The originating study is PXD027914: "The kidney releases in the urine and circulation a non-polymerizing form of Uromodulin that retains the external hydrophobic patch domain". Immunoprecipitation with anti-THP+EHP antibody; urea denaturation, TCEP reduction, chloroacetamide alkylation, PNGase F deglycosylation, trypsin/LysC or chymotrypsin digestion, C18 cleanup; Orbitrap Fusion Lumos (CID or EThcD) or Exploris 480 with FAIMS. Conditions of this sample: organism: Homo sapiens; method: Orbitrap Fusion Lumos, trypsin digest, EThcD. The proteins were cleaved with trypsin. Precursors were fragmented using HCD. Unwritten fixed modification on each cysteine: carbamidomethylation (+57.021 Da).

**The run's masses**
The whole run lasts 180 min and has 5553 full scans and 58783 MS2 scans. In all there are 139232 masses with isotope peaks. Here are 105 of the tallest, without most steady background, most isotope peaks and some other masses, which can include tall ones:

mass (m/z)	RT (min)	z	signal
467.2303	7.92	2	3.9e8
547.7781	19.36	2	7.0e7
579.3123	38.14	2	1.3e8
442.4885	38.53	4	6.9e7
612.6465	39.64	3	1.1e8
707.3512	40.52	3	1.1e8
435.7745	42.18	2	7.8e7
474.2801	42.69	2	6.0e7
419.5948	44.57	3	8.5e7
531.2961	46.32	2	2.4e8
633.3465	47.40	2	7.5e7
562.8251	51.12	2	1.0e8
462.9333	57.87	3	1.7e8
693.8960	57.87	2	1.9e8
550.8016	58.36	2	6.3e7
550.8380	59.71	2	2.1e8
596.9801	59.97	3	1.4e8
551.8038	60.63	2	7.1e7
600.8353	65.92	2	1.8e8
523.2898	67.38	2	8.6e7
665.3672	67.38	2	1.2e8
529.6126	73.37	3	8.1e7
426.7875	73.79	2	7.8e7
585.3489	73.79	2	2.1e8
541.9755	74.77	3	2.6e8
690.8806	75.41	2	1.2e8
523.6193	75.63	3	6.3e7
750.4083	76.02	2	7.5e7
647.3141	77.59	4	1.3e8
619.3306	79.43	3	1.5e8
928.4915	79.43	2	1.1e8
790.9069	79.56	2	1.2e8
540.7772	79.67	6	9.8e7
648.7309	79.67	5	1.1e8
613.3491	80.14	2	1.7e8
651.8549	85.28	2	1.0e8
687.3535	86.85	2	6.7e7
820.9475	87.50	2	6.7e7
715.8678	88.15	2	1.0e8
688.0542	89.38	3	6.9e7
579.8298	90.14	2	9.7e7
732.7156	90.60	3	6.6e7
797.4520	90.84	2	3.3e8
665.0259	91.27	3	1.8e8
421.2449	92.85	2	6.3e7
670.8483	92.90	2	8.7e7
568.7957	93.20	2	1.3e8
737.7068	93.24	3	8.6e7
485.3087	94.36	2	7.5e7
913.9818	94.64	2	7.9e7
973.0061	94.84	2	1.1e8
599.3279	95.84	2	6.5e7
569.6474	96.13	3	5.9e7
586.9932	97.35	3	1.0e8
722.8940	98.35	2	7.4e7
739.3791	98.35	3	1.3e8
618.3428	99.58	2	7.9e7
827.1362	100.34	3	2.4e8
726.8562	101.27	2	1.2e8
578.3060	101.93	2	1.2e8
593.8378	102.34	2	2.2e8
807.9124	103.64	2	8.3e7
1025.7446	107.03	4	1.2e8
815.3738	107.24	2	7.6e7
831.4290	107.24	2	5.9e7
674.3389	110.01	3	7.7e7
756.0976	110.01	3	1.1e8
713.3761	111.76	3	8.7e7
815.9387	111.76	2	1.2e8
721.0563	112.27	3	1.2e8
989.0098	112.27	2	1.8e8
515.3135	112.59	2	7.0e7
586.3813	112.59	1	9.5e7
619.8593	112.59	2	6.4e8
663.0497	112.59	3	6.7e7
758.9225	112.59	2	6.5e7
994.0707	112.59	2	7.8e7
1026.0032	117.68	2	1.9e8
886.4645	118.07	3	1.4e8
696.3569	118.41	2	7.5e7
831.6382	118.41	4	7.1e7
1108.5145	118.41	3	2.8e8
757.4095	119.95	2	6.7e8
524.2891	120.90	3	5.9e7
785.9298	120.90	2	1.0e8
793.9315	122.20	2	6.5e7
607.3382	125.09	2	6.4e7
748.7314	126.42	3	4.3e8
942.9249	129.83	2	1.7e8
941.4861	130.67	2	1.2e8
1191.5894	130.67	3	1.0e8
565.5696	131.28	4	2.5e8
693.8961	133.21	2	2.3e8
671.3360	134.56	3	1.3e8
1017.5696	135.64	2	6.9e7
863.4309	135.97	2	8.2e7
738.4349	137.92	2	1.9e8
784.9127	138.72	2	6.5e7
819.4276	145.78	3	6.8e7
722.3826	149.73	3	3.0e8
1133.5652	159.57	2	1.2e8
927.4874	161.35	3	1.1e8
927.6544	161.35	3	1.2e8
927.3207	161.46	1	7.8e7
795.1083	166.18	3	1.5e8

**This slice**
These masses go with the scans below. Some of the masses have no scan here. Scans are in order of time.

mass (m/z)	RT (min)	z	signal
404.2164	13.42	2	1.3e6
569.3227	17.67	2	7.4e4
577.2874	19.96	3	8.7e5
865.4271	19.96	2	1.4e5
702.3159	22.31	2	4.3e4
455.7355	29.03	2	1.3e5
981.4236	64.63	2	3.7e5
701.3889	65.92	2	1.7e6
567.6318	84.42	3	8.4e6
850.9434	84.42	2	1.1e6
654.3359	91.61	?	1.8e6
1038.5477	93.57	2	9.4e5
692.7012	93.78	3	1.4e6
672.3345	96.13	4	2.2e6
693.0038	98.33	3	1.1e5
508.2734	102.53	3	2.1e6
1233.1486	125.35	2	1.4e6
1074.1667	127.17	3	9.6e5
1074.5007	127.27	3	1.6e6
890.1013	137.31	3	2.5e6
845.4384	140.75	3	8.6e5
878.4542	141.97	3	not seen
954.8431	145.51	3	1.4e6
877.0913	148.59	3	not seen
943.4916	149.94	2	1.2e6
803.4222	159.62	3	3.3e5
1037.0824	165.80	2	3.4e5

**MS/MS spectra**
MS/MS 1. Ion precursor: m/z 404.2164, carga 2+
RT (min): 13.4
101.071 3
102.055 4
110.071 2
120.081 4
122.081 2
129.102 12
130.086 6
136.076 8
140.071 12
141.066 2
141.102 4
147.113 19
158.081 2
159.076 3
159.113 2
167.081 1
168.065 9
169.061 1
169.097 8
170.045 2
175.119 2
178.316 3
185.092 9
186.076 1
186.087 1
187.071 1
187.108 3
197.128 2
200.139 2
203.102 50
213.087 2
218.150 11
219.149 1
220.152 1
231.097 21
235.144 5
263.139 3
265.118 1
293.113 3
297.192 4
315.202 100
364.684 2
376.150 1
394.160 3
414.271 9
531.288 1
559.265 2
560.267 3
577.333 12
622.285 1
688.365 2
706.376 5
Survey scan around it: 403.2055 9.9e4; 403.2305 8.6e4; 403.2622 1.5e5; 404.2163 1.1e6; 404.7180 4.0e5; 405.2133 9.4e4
Matched peaks: 147.11 -> y1 | 218.15 -> y2 | 315.20 -> y3 | 414.27 -> y4 | 577.33 -> y5 | 706.38 -> y6 | 231.10 -> b2 | 394.16 -> b3 | 129.10 -> y1-H2O | 130.09 -> y1-NH3 | 200.14 -> y2-H2O | 297.19 -> y3-H2O | 688.37 -> y6-H2O | 213.09 -> b2-H2O | 376.15 -> b3-H2O | 203.10 -> a2 | 141.10 -> PA-CO internal | 169.10 -> PA internal | 197.13 -> VP internal | 235.14 -> YV-CO internal | 263.14 -> YV internal | 265.12 -> EY-CO internal | 293.11 -> EY internal | 102.06 -> Imm-E | 136.08 -> Imm-Y
Interpretation: TEYVPAK (99%)

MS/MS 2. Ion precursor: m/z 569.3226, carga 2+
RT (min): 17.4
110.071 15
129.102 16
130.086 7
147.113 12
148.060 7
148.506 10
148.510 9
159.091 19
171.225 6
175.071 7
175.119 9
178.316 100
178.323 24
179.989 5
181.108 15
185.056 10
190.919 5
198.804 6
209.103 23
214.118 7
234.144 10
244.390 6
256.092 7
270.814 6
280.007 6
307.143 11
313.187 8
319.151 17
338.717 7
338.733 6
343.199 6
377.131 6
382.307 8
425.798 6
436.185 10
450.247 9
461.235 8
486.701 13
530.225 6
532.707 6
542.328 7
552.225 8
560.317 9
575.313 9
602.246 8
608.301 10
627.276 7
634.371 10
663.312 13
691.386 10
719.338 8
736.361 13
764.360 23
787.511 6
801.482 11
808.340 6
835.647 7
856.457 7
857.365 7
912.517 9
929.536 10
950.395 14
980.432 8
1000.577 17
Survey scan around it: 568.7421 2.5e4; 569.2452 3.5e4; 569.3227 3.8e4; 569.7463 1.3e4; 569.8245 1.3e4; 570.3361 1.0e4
Matched peaks: 147.11 -> y1 | 234.14 -> y2 | 575.31 -> y6 | 801.48 -> y8 | 929.54 -> y9 | 1000.58 -> y10 | 209.10 -> b2 | 450.25 -> b4 | 634.37 -> b6 | 691.39 -> b7 | 129.10 -> y1-H2O | 130.09 -> y1-NH3 | 912.52 -> y9-NH3 | 319.15 -> b3-H2O | 181.11 -> a2 | 560.32 -> parent-H2O++ | 313.19 -> AQL internal | 110.07 -> Imm-H
Interpretation: HAQLLAGVNSK (99%)

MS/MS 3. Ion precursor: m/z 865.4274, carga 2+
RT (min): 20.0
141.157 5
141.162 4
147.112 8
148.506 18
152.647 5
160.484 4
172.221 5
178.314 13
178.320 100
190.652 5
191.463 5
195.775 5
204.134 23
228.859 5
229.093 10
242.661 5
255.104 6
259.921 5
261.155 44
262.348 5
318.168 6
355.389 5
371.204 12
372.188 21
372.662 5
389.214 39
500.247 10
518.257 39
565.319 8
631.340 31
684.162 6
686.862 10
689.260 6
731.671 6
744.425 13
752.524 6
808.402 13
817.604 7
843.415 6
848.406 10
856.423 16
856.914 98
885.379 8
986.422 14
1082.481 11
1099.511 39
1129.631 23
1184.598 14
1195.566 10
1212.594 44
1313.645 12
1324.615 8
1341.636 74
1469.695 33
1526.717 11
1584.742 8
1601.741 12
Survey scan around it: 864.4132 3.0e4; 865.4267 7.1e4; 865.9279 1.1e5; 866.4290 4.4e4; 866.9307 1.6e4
Matched peaks: 147.11 -> y1 | 204.13 -> y2 | 261.16 -> y3 | 389.21 -> y4 | 518.26 -> y5 | 631.34 -> y6 | 744.43 -> y7 | 1129.63 -> y10 | 565.32 -> y10++ | 686.86 -> y12++ | 808.40 -> y14++ | 229.09 -> b2 | 885.38 -> b7 | 986.42 -> b8 | 1099.51 -> b9 | 1212.59 -> b10 | 1341.64 -> b11 | 1469.70 -> b12 | 1526.72 -> b13 | 371.20 -> y4-H2O | 372.19 -> y4-NH3 | 500.25 -> y5-H2O | 1082.48 -> b9-NH3 | 1195.57 -> b10-NH3 | 1324.62 -> b11-NH3 | 1184.60 -> a10 | 1313.65 -> a11 | 856.42 -> parent-H2O++ | 856.91 -> parent-NH3++
Interpretation: NNEQDRQTLLEQGGK (99%)

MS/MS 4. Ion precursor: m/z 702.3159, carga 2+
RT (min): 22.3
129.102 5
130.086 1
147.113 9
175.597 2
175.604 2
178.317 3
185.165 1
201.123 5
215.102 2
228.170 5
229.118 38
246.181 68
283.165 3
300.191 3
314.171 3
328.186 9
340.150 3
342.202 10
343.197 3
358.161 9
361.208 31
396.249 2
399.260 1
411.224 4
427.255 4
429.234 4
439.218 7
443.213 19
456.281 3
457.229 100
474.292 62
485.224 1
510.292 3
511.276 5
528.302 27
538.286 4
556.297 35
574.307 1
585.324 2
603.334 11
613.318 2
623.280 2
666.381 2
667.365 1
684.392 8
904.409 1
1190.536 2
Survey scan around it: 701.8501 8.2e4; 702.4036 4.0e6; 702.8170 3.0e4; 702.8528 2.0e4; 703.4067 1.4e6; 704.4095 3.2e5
Matched peaks: 147.11 -> y1 | 623.28 -> y11++ | 129.10 -> y1-H2O | 130.09 -> y1-NH3
Interpretation: ASPNLMMHCASGK (60%)

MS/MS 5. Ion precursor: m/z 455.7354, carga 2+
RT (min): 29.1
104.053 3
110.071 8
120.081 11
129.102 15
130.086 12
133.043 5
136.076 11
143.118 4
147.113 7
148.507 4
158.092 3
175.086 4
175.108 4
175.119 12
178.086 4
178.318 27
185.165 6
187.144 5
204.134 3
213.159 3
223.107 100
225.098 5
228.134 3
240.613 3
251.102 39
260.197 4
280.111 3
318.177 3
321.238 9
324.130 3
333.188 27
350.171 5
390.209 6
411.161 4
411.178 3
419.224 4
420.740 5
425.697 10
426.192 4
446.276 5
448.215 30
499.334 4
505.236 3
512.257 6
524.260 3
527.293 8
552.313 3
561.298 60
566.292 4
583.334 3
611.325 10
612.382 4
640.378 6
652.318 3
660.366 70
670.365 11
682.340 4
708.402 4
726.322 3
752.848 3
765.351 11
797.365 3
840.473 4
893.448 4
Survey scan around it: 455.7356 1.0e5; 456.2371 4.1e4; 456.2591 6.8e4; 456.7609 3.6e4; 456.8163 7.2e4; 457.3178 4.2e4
Matched peaks: 175.12 -> y1 | 333.19 -> y3 | 448.22 -> y4 | 561.30 -> y5 | 660.37 -> y6 | 251.10 -> b2 | 350.17 -> b3 | 158.09 -> y1-NH3 | 223.11 -> a2 | 185.17 -> VL-CO internal | 213.16 -> VL internal | 136.08 -> Imm-Y
Interpretation: SYVLDASR (99%)
Probable co-eluting peptide: DAHSPMCFTNGK/3 at m/z 455.53, with 147.11 -> y1 | 204.13 -> y2 | 318.18 -> y3 | 324.13 -> b3 | 411.16 -> b4 | 419.22 -> y4 | 566.29 -> y5 | 726.32 -> y6

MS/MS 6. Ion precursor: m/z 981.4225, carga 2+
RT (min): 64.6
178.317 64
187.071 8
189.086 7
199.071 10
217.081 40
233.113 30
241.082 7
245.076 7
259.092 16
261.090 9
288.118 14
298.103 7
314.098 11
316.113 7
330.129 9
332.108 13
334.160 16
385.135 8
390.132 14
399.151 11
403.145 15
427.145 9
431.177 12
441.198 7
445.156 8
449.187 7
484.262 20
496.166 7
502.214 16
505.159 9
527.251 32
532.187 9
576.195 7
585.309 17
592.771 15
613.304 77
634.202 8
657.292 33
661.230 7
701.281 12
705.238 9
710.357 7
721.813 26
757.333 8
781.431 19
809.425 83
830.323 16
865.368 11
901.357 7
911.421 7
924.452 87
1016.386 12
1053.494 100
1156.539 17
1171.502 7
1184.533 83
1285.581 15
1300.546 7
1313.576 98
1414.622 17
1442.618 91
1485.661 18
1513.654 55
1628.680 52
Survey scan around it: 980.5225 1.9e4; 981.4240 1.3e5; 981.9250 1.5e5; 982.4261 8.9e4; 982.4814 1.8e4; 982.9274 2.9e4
Matched peaks: 233.11 -> y2 | 334.16 -> y3 | 449.19 -> y4 | 484.26 -> b5 | 613.30 -> b6 | 710.36 -> b7 | 809.43 -> b8 | 924.45 -> b9 | 1053.49 -> b10 | 527.25 -> b10++ | 1184.53 -> b11 | 592.77 -> b11++ | 1313.58 -> b12 | 657.29 -> b12++ | 1442.62 -> b13 | 721.81 -> b13++ | 1513.65 -> b14 | 757.33 -> b14++ | 1628.68 -> b15 | 865.37 -> b16++ | 431.18 -> y4-H2O | 502.21 -> y5-H2O | 585.31 -> a6 | 781.43 -> a8 | 1156.54 -> a11 | 1285.58 -> a12 | 1414.62 -> a13 | 1485.66 -> a14 | 187.07 -> AD internal | 189.09 -> DT-CO internal | 199.07 -> DT-H2O internal | 217.08 -> DT internal | 241.08 -> EE-H2O internal | 245.08 -> DE internal | 259.09 -> EE internal | 261.09 -> EM internal | 288.12 -> ADT internal | 298.10 -> EAD-H2O internal | 314.10 -> DTD-H2O internal | 316.11 -> EAD internal | 330.13 -> EEA internal | 332.11 -> DTD internal | 390.13 -> EME internal | 403.15 -> ADTD internal | 441.20 -> EPVD internal | 445.16 -> EEAD internal | 505.16 -> DEME internal | 701.28 -> PVDEME internal
Interpretation: AAANREPVDEMEEADTDV (99%)

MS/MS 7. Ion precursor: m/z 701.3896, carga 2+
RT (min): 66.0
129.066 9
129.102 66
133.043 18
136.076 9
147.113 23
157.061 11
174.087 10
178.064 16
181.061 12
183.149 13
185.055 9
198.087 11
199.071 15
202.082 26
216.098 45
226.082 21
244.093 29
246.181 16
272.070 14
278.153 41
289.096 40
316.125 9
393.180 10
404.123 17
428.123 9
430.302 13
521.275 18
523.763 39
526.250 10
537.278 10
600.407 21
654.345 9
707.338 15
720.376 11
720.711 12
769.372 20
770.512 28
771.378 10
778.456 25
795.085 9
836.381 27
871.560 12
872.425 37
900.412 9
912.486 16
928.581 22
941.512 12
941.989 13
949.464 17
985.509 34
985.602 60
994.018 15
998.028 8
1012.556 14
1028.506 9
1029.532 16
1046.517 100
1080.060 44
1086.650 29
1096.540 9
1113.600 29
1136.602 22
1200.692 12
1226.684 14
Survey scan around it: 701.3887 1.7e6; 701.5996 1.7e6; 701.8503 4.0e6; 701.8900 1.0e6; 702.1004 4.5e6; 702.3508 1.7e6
Matched peaks: 147.11 -> y1 | 246.18 -> y2 | 430.30 -> y4 | 600.41 -> y6 | 770.51 -> y8 | 871.56 -> y9 | 928.58 -> y10 | 985.60 -> y11 | 1086.65 -> y12 | 1200.69 -> y13 | 202.08 -> b2 | 316.13 -> b3 | 129.10 -> y1-H2O | 185.06 -> b2-NH3 | 174.09 -> a2 | 198.09 -> TGG-H2O internal | 216.10 -> TGG internal
Interpretation: NSNTGGTGLGLAIVK (99%)

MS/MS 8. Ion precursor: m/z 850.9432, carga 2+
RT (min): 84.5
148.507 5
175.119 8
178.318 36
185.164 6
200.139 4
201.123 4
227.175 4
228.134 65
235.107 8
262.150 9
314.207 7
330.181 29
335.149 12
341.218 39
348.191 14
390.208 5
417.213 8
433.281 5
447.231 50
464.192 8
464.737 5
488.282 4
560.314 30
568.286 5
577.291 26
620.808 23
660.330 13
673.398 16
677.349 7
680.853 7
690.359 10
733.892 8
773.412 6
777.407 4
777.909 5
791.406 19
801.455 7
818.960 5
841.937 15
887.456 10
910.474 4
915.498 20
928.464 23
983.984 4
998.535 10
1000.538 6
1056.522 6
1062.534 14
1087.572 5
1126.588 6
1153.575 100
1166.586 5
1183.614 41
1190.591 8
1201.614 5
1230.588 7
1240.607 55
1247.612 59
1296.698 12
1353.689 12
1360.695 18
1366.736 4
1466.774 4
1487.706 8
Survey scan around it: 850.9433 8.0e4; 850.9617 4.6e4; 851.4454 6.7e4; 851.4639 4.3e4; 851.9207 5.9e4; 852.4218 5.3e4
Matched peaks: 175.12 -> y1 | 335.15 -> y2 | 464.19 -> y3 | 690.36 -> y5 | 791.41 -> y6 | 928.46 -> y7 | 464.74 -> y7++ | 1056.52 -> y8 | 1153.58 -> y9 | 577.29 -> y9++ | 1240.61 -> y10 | 620.81 -> y10++ | 1353.69 -> y11 | 677.35 -> y11++ | 1466.77 -> y12 | 733.89 -> y12++ | 777.41 -> y13++ | 235.11 -> b2 | 348.19 -> b3 | 773.41 -> b7 | 910.47 -> b8 | 1366.74 -> b12 | 568.29 -> y9-H2O++ | 330.18 -> b3-H2O | 447.23 -> b8-NH3++ | 841.94 -> parent-H2O++ | 201.12 -> SL internal | 227.18 -> LL internal | 314.21 -> SLL internal | 777.91 -> y13++ 13C
Interpretation: FSLLSPQHTLIECR (99%)
Probable co-eluting peptide: LNILGQM[Oxidation]NQIIGQSR/2 at m/z 850.96, with 228.13 -> b2 | 262.15 -> y2 | 341.22 -> b3 | 390.21 -> y3 | 560.31 -> y5 | 673.40 -> y6 | 801.46 -> y7 | 915.50 -> y8 | 1062.53 -> y9 | 1190.59 -> y10 | 1247.61 -> y11 | 1360.70 -> y12

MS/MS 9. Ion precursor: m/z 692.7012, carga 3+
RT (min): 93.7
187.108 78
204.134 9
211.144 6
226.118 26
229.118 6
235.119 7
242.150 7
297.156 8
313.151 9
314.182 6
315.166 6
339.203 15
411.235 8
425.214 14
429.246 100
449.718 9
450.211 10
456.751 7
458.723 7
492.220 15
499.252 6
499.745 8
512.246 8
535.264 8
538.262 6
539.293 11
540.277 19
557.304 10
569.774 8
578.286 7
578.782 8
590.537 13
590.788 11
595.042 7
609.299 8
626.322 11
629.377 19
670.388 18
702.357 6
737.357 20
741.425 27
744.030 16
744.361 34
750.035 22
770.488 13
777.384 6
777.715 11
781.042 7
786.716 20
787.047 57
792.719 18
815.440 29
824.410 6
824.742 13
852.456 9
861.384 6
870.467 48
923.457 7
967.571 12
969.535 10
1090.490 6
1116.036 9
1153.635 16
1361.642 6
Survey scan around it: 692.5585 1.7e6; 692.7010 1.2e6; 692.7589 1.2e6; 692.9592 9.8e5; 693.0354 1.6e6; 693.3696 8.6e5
Matched peaks: 187.11 -> y2 | 315.17 -> y3 | 923.46 -> y9 | 492.22 -> b5 | 702.36 -> b7 | 815.44 -> b8 | 456.75 -> b9++ | 1153.64 -> b11 | 297.16 -> y3-H2O
Interpretation: ADPHAPLLPLQPQSPQAQPA (90%)

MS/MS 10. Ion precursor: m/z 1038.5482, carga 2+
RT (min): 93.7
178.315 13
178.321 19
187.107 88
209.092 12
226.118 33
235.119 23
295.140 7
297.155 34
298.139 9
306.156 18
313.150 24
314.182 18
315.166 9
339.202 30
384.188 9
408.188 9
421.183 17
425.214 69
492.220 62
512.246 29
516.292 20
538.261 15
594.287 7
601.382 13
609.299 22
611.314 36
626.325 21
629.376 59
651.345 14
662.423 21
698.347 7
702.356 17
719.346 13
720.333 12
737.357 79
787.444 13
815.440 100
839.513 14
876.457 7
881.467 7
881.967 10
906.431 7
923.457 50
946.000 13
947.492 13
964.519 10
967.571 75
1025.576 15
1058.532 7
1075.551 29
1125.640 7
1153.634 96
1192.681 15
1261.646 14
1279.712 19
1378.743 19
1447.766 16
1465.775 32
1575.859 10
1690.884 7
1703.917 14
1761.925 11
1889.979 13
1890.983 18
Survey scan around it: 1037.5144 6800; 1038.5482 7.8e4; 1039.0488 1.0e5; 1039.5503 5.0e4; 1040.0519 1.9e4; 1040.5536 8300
The same neutral mass as scan 9, at another charge and at about the same time. The peaks in common include scan 9's b5, b7, b8, b11, y2, y3 and y9.
Matched peaks: 187.11 -> y2 | 315.17 -> y3 | 611.31 -> y6 | 698.35 -> y7 | 923.46 -> y9 | 1261.65 -> y12 | 421.18 -> b4 | 492.22 -> b5 | 702.36 -> b7 | 815.44 -> b8 | 1025.58 -> b10 | 1153.63 -> b11 | 1378.74 -> b13 | 1465.78 -> b14 | 1690.88 -> b16 | 1761.93 -> b17 | 881.47 -> b17++ | 1889.98 -> b18 | 297.16 -> y3-H2O | 298.14 -> y3-NH3 | 594.29 -> y6-NH3 | 906.43 -> y9-NH3 | 1447.77 -> b14-H2O | 787.44 -> a8 | 1125.64 -> a11 | 226.12 -> QP internal | 235.12 -> PH internal | 295.14 -> PQS-H2O internal | 306.16 -> PHA internal | 313.15 -> PQS internal | 339.20 -> PLQ internal | 384.19 -> SPQA internal | 425.21 -> PQAQ internal | 516.29 -> PHAPL internal | 538.26 -> PQSPQ internal | 609.30 -> PQSPQA internal | 629.38 -> PHAPLL internal | 651.35 -> PLQPQS internal | 662.42 -> PLLPLQ internal | 881.97 -> b17++ 13C | 1890.98 -> b18 13C
Interpretation: ADPHAPLLPLQPQSPQAQPA (99%)

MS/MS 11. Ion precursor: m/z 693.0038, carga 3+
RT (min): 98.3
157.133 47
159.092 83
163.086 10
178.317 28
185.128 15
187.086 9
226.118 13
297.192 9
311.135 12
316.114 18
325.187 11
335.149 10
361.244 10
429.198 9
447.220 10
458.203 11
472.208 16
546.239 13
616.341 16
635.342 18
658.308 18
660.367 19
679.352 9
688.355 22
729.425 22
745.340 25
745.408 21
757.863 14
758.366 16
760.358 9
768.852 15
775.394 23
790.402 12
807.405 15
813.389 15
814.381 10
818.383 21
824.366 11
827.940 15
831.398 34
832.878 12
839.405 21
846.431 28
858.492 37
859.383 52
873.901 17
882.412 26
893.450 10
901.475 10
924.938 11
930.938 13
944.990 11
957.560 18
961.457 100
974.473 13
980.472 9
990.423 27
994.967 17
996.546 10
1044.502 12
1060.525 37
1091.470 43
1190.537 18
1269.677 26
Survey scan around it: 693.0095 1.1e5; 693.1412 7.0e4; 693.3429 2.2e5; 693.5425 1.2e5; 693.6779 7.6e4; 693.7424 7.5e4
Matched peaks: 361.24 -> y3 | 660.37 -> y6 | 775.39 -> y7 | 846.43 -> y8 | 961.46 -> y9 | 1060.53 -> y10 | 760.36 -> b7 | 831.40 -> b8 | 758.37 -> y7-NH3 | 311.14 -> b3-NH3 | 458.20 -> b4-NH3 | 813.39 -> b8-H2O | 447.22 -> AFID internal | 159.09 -> Imm-W
Interpretation: QQAFIDGAWVDADNGQTIK (99%)

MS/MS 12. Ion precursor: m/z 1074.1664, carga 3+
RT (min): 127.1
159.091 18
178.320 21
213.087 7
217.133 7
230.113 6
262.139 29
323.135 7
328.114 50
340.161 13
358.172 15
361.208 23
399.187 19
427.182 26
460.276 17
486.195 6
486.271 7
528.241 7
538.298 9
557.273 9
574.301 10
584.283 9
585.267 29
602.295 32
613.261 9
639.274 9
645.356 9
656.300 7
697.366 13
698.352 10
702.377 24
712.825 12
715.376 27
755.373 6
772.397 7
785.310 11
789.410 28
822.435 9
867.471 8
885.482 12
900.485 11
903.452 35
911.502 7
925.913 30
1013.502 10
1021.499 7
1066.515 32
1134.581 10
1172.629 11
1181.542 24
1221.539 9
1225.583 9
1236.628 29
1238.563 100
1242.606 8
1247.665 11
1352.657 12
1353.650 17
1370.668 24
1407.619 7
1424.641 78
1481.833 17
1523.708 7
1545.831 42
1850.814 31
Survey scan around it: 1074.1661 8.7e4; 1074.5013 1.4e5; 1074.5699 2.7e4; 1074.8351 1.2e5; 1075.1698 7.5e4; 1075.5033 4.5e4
Matched peaks: 262.14 -> y2 | 361.21 -> y3 | 460.28 -> y4 | 645.36 -> y6 | 702.38 -> y7 | 789.41 -> y8 | 903.45 -> y9 | 1066.52 -> y10 | 1181.54 -> y11 | 1238.56 -> y12 | 1424.64 -> y13 | 712.83 -> y13++ | 1523.71 -> y14 | 1850.81 -> y17 | 925.91 -> y17++ | 230.11 -> b2 | 358.17 -> b3 | 602.30 -> b5 | 715.38 -> b6 | 772.40 -> b7 | 885.48 -> b8 | 1242.61 -> b11 | 1370.67 -> b13 | 1221.54 -> y12-NH3 | 1407.62 -> y13-NH3 | 213.09 -> b2-NH3 | 340.16 -> b3-H2O | 584.28 -> b5-H2O | 585.27 -> b5-NH3 | 697.37 -> b6-H2O | 698.35 -> b6-NH3 | 755.37 -> b7-NH3 | 867.47 -> b8-H2O | 1225.58 -> b11-NH3 | 1352.66 -> b13-H2O | 1353.65 -> b13-NH3 | 574.30 -> a5 | 328.11 -> PDD internal | 427.18 -> PDDV internal | 486.27 -> QPFI internal | 613.26 -> PDDVW internal | 159.09 -> Imm-W
Interpretation: QTQPFIGINNEGAPDDVWGDYNSGGQVVDK (99%)

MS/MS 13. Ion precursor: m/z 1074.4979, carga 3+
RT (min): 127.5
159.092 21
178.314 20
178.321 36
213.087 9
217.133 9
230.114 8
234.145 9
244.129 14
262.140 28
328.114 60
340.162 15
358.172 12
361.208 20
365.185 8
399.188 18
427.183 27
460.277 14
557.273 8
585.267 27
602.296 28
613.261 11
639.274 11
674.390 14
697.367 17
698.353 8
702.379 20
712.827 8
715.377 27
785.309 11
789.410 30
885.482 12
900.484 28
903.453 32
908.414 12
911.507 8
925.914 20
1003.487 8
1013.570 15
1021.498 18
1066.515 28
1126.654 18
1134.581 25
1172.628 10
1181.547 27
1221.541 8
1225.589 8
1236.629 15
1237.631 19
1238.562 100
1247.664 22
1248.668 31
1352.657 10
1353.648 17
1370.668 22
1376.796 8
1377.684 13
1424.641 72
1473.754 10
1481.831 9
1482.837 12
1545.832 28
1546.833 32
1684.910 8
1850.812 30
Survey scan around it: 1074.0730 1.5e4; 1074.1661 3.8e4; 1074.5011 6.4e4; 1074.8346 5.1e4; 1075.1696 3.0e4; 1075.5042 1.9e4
Matched peaks: 262.14 -> y2 | 361.21 -> y3 | 460.28 -> y4 | 702.38 -> y7 | 789.41 -> y8 | 903.45 -> y9 | 1066.52 -> y10 | 1181.55 -> y11 | 1238.56 -> y12 | 1424.64 -> y13 | 712.83 -> y13++ | 1850.81 -> y17 | 925.91 -> y17++ | 230.11 -> b2 | 358.17 -> b3 | 602.30 -> b5 | 715.38 -> b6 | 885.48 -> b8 | 1370.67 -> b13 | 244.13 -> y2-H2O | 1221.54 -> y12-NH3 | 213.09 -> b2-NH3 | 340.16 -> b3-H2O | 585.27 -> b5-NH3 | 697.37 -> b6-H2O | 698.35 -> b6-NH3 | 1225.59 -> b11-NH3 | 1352.66 -> b13-H2O | 1353.65 -> b13-NH3 | 328.11 -> PDD internal | 427.18 -> PDDV internal | 613.26 -> PDDVW internal | 159.09 -> Imm-W
Interpretation: QTQPFIGINNEGAPDDVWGDYNSGGQVVDK via the M+1 peak (99%)

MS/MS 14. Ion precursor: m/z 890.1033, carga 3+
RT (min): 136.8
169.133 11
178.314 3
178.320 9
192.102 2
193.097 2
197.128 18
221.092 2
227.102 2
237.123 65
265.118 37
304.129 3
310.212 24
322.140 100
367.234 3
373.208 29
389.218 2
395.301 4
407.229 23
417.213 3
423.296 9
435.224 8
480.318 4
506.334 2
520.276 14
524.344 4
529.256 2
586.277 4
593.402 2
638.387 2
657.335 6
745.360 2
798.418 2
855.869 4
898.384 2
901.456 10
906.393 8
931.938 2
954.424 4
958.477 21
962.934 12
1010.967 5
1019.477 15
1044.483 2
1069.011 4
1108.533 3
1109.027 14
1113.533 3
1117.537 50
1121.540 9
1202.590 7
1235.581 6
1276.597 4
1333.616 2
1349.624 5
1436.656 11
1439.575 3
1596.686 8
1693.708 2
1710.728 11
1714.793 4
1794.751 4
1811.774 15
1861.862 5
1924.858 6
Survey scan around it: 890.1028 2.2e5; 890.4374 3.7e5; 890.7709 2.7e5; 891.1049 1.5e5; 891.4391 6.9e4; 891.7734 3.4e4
Matched peaks: 373.21 -> y3 | 520.28 -> y4 | 657.34 -> y5 | 901.46 -> y7 | 958.48 -> y8 | 1121.54 -> y9 | 1235.58 -> y10 | 1349.62 -> y11 | 1436.66 -> y12 | 1596.69 -> y13 | 1710.73 -> y14 | 855.87 -> y14++ | 1811.77 -> y15 | 906.39 -> y15++ | 1924.86 -> y16 | 962.93 -> y16++ | 1019.48 -> y17++ | 1069.01 -> y18++ | 1117.54 -> y19++ | 1202.59 -> y21++ | 265.12 -> b2 | 322.14 -> b3 | 435.22 -> b4 | 1693.71 -> y14-NH3 | 1794.75 -> y15-NH3 | 954.42 -> y16-NH3++ | 1010.97 -> y17-NH3++ | 1108.53 -> y19-H2O++ | 1109.03 -> y19-NH3++ | 304.13 -> b3-H2O | 417.21 -> b4-H2O | 237.12 -> a2 | 407.23 -> a4 | 169.13 -> PV-CO internal | 193.10 -> YG-CO internal | 197.13 -> PV internal | 221.09 -> YG internal | 227.10 -> PE internal | 310.21 -> LPV internal | 367.23 -> GLPV internal | 423.30 -> LPVL internal | 524.34 -> PVLLT internal | 529.26 -> PFHF internal | 638.39 -> PVLLTN internal
Interpretation: TYGLPVLLTNCSNNYGPFHFPEK (75%); else TYGLPVLITNCSNNYGPFHFPEK (25%)

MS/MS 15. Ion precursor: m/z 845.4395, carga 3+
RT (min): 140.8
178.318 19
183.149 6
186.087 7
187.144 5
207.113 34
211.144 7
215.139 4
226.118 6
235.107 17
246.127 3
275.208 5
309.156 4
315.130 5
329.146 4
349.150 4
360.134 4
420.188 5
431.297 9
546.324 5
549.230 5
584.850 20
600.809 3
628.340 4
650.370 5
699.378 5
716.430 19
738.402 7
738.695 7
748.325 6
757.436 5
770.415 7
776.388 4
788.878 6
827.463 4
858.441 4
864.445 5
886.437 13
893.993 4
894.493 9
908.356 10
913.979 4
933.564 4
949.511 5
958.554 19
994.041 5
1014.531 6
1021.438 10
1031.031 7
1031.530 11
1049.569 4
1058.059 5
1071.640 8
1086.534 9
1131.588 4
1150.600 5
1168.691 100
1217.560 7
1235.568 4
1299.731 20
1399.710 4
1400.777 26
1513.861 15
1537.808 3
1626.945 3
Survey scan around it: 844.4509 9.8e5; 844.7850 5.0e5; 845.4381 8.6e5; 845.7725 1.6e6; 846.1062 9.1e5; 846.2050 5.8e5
Matched peaks: 275.21 -> y2 | 431.30 -> y4 | 546.32 -> y5 | 716.43 -> y7 | 958.55 -> y9 | 1071.64 -> y10 | 1168.69 -> y11 | 584.85 -> y11++ | 1299.73 -> y12 | 650.37 -> y12++ | 1400.78 -> y13 | 1513.86 -> y14 | 757.44 -> y14++ | 1626.95 -> y15 | 893.99 -> y16++ | 1058.06 -> y19++ | 1150.60 -> y21++ | 235.11 -> b2 | 420.19 -> b4 | 549.23 -> b5 | 748.33 -> b7 | 908.36 -> b8 | 1021.44 -> b9 | 1235.57 -> b11 | 827.46 -> y8-H2O | 949.51 -> y17-NH3++ | 1217.56 -> b11-H2O | 207.11 -> a2 | 183.15 -> PL-CO internal | 186.09 -> GQ internal | 187.14 -> LT-CO internal | 211.14 -> PL internal | 215.14 -> LT internal | 315.13 -> GQE internal | 329.15 -> QEA internal | 349.15 -> YGQ internal | 360.13 -> AQC internal | 894.49 -> y16++ 13C
Interpretation: AYGQEAQCILTMPLLEGLDGVKK (99%)

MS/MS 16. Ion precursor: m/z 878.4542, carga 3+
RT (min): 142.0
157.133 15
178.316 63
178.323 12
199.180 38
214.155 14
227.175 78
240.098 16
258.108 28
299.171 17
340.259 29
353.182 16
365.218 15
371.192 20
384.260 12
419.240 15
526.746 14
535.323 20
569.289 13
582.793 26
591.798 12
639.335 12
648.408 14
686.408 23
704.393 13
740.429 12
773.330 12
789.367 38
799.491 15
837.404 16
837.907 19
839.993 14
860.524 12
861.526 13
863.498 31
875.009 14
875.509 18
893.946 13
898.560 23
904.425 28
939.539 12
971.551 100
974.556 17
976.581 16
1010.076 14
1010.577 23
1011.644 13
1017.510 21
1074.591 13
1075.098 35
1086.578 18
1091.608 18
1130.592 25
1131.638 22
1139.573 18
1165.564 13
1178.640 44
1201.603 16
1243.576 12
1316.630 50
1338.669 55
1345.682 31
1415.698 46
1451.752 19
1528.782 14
Matched peaks: none made
Interpretation: no confident match

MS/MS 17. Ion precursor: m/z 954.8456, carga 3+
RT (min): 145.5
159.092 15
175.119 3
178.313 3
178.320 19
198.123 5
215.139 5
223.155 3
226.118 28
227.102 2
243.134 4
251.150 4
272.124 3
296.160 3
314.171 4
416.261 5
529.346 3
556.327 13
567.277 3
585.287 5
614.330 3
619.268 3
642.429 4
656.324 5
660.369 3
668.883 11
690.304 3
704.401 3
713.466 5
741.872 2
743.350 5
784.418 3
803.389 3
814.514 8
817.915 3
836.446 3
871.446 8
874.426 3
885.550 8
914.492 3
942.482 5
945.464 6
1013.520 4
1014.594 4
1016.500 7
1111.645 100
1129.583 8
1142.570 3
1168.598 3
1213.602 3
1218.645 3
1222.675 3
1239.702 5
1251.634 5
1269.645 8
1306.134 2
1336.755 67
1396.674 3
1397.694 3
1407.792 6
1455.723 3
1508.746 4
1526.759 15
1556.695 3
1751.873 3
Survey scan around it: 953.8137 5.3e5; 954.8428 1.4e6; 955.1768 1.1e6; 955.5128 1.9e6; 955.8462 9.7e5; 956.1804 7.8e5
Matched peaks: 175.12 -> y1 | 416.26 -> y4 | 529.35 -> y5 | 642.43 -> y6 | 713.47 -> y7 | 814.51 -> y8 | 885.55 -> y9 | 1014.59 -> y10 | 1111.65 -> y11 | 556.33 -> y11++ | 1239.70 -> y12 | 1336.76 -> y13 | 668.88 -> y13++ | 1407.79 -> y14 | 704.40 -> y14++ | 243.13 -> b2 | 314.17 -> b3 | 585.29 -> b6 | 656.32 -> b7 | 784.42 -> b8 | 1168.60 -> b11 | 1269.65 -> b12 | 1455.72 -> b13 | 1526.76 -> b14 | 1751.87 -> b16 | 1222.68 -> y12-NH3 | 660.37 -> y13-NH3++ | 296.16 -> b3-H2O | 567.28 -> b6-H2O | 1251.63 -> b12-H2O | 1508.75 -> b14-H2O | 1016.50 -> b19-NH3++ | 215.14 -> a2 | 198.12 -> PQ-CO internal | 226.12 -> PQ internal | 227.10 -> PE internal | 272.12 -> AAE internal | 743.35 -> PTWTWA internal | 159.09 -> Imm-W
Interpretation: ELAAEAAKPTWTWAPQPEATALLGAIR (99%)

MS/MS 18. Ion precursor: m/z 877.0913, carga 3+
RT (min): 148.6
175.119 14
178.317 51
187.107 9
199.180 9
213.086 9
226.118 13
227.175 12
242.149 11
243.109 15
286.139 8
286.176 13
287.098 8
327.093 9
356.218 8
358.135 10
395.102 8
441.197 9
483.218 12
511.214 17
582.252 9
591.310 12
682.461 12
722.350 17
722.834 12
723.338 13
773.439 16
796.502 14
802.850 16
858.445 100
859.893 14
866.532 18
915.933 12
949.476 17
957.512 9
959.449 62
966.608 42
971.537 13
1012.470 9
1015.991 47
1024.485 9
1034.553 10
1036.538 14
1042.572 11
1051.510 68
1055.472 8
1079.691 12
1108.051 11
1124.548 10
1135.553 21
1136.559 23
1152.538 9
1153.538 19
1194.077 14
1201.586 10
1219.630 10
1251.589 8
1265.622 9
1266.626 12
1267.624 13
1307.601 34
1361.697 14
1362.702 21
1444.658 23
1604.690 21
Matched peaks: 175.12 -> y1 | 591.31 -> y5 | 722.35 -> y6 | 949.48 -> y8 | 1135.55 -> y9 | 1307.60 -> y11 | 1444.66 -> y12 | 722.83 -> y12++ | 1604.69 -> y13 | 802.85 -> y13++ | 915.93 -> y15++ | 959.45 -> y16++ | 1015.99 -> y17++ | 1051.51 -> y18++ | 1108.05 -> y19++ | 1136.56 -> y20++ | 1194.08 -> y21++ | 243.11 -> b3 | 358.14 -> b4 | 511.21 -> b6-NH3 | 582.25 -> b7-NH3 | 199.18 -> LI-CO internal | 227.18 -> LI internal | 242.15 -> GLA internal | 286.14 -> DGL internal | 287.10 -> GND internal | 723.34 -> y12++ 13C
Interpretation: AGNDGLAISLICHGDWNLMSSIER (99%)

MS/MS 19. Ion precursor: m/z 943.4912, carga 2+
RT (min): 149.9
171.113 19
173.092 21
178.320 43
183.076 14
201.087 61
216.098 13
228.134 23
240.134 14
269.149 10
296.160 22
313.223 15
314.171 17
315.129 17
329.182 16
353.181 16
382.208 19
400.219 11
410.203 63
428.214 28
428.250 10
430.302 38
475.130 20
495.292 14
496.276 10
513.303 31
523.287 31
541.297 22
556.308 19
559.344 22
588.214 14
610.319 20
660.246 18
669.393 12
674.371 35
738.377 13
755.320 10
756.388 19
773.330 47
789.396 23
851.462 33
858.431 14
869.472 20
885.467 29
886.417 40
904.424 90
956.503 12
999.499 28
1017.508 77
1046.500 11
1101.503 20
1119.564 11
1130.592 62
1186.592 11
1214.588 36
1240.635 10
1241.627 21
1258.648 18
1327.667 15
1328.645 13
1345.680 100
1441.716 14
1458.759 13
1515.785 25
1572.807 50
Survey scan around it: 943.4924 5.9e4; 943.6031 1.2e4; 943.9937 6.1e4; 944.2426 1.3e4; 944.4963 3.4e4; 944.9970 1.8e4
Matched peaks: 430.30 -> y4 | 559.34 -> y5 | 674.37 -> y6 | 789.40 -> y7 | 904.42 -> y8 | 1017.51 -> y9 | 1130.59 -> y10 | 1258.65 -> y11 | 1345.68 -> y12 | 1458.76 -> y13 | 1515.79 -> y14 | 1572.81 -> y15 | 201.09 -> b2 | 314.17 -> b3 | 428.21 -> b5 | 541.30 -> b6 | 756.39 -> b8 | 869.47 -> b9 | 886.42 -> y8-H2O | 999.50 -> y9-H2O | 1240.64 -> y11-H2O | 1241.63 -> y11-NH3 | 1327.67 -> y12-H2O | 1328.65 -> y12-NH3 | 183.08 -> b2-H2O | 296.16 -> b3-H2O | 353.18 -> b4-H2O | 410.20 -> b5-H2O | 523.29 -> b6-H2O | 610.32 -> b7-H2O | 738.38 -> b8-H2O | 851.46 -> b9-H2O | 173.09 -> a2 | 400.22 -> a5 | 513.30 -> a6 | 171.11 -> LG internal | 216.10 -> SQ internal | 228.13 -> LGG internal | 329.18 -> LSQ internal | 428.25 -> EKGL internal | 475.13 -> DDDE internal
Interpretation: EALGGLSQLIDDDEKGLI (99%)

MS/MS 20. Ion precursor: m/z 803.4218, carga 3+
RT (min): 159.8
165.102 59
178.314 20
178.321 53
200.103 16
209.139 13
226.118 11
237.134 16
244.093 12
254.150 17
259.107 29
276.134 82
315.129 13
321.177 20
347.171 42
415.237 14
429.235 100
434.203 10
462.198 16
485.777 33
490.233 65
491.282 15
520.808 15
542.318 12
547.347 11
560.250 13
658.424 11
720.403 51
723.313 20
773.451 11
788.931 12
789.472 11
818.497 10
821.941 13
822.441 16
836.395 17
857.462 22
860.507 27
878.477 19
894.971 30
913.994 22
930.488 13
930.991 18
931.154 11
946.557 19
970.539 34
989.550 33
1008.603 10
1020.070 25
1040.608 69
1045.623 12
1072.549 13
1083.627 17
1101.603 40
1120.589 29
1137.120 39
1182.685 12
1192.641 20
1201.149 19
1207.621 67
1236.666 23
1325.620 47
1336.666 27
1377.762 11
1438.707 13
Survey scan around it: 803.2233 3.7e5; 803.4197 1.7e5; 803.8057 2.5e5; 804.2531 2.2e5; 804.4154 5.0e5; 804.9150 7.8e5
Matched peaks: 490.23 -> y4 | 1325.62 -> y10 | 1438.71 -> y11 | 237.13 -> b2 | 720.40 -> b7 | 857.46 -> b8 | 429.24 -> b8++ | 970.54 -> b9 | 485.78 -> b9++ | 1083.63 -> b10 | 542.32 -> b10++ | 821.94 -> b14++ | 209.14 -> a2 | 560.25 -> PFWE internal | 723.31 -> PFWEY internal | 836.40 -> PFWEYI internal | 822.44 -> b14++ 13C
Interpretation: HVDLIAAHILPFWEYIPMDK (85%); else HVDLIAAHILPYWEFIPMDK (5%)
Probable co-eluting peptide: FQAAGDFAQAYVIAHEIGHHVQTLLGISSK/4 at m/z 802.92, with 276.13 -> b2 | 321.18 -> y3 | 347.17 -> b3 | 491.28 -> y5 | 818.50 -> y8 | 946.56 -> y9 | 1045.62 -> y10 | 1182.69 -> y11

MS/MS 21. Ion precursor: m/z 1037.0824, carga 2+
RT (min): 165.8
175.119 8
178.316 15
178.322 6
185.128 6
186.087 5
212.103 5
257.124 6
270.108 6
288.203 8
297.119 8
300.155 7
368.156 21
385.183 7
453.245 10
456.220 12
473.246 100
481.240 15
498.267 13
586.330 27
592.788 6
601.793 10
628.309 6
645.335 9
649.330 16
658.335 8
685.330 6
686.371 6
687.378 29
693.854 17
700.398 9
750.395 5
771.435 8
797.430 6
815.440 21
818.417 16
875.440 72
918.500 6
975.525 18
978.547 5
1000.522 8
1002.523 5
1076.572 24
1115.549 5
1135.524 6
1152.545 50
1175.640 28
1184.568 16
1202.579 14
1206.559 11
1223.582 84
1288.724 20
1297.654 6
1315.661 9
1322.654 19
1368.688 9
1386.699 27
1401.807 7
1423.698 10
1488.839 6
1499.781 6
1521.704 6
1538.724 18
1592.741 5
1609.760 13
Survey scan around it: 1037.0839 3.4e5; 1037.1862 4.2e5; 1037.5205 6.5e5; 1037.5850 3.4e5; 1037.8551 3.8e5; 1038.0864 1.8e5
Matched peaks: 175.12 -> y1 | 288.20 -> y2 | 700.40 -> y6 | 771.44 -> y7 | 918.50 -> y8 | 975.53 -> y9 | 1076.57 -> y10 | 1175.64 -> y11 | 1288.72 -> y12 | 1401.81 -> y13 | 1488.84 -> y14
Interpretation: SVTSPLSLIVTGFAPVTDIR (99%)

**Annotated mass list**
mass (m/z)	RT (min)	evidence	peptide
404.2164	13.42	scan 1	TEYVPAK
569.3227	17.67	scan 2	HAQLLAGVNSK
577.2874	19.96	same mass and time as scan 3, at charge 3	NNEQDRQTLLEQGGK
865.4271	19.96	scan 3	NNEQDRQTLLEQGGK
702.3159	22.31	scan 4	ASPNLMMHCASGK (uncertain)
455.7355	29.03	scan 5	SYVLDASR
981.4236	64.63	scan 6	AAANREPVDEMEEADTDV
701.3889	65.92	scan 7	NSNTGGTGLGLAIVK
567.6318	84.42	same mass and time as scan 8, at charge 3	FSLLSPQHTLIECR
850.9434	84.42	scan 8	FSLLSPQHTLIECR
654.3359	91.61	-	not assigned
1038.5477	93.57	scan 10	ADPHAPLLPLQPQSPQAQPA
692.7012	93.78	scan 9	ADPHAPLLPLQPQSPQAQPA
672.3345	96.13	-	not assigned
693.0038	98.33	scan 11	QQAFIDGAWVDADNGQTIK
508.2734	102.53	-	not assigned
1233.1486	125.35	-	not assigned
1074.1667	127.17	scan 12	QTQPFIGINNEGAPDDVWGDYNSGGQVVDK
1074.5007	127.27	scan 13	QTQPFIGINNEGAPDDVWGDYNSGGQVVDK via the M+1 peak
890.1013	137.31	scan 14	TYGLPVLLTNCSNNYGPFHFPEK (I or L uncertain)
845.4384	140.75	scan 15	AYGQEAQCILTMPLLEGLDGVKK
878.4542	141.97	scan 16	not assigned
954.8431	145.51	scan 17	ELAAEAAKPTWTWAPQPEATALLGAIR
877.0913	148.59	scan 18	AGNDGLAISLICHGDWNLMSSIER
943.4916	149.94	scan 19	EALGGLSQLIDDDEKGLI
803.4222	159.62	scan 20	HVDLIAAHILPFWEYIPMDK
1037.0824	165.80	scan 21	SVTSPLSLIVTGFAPVTDIR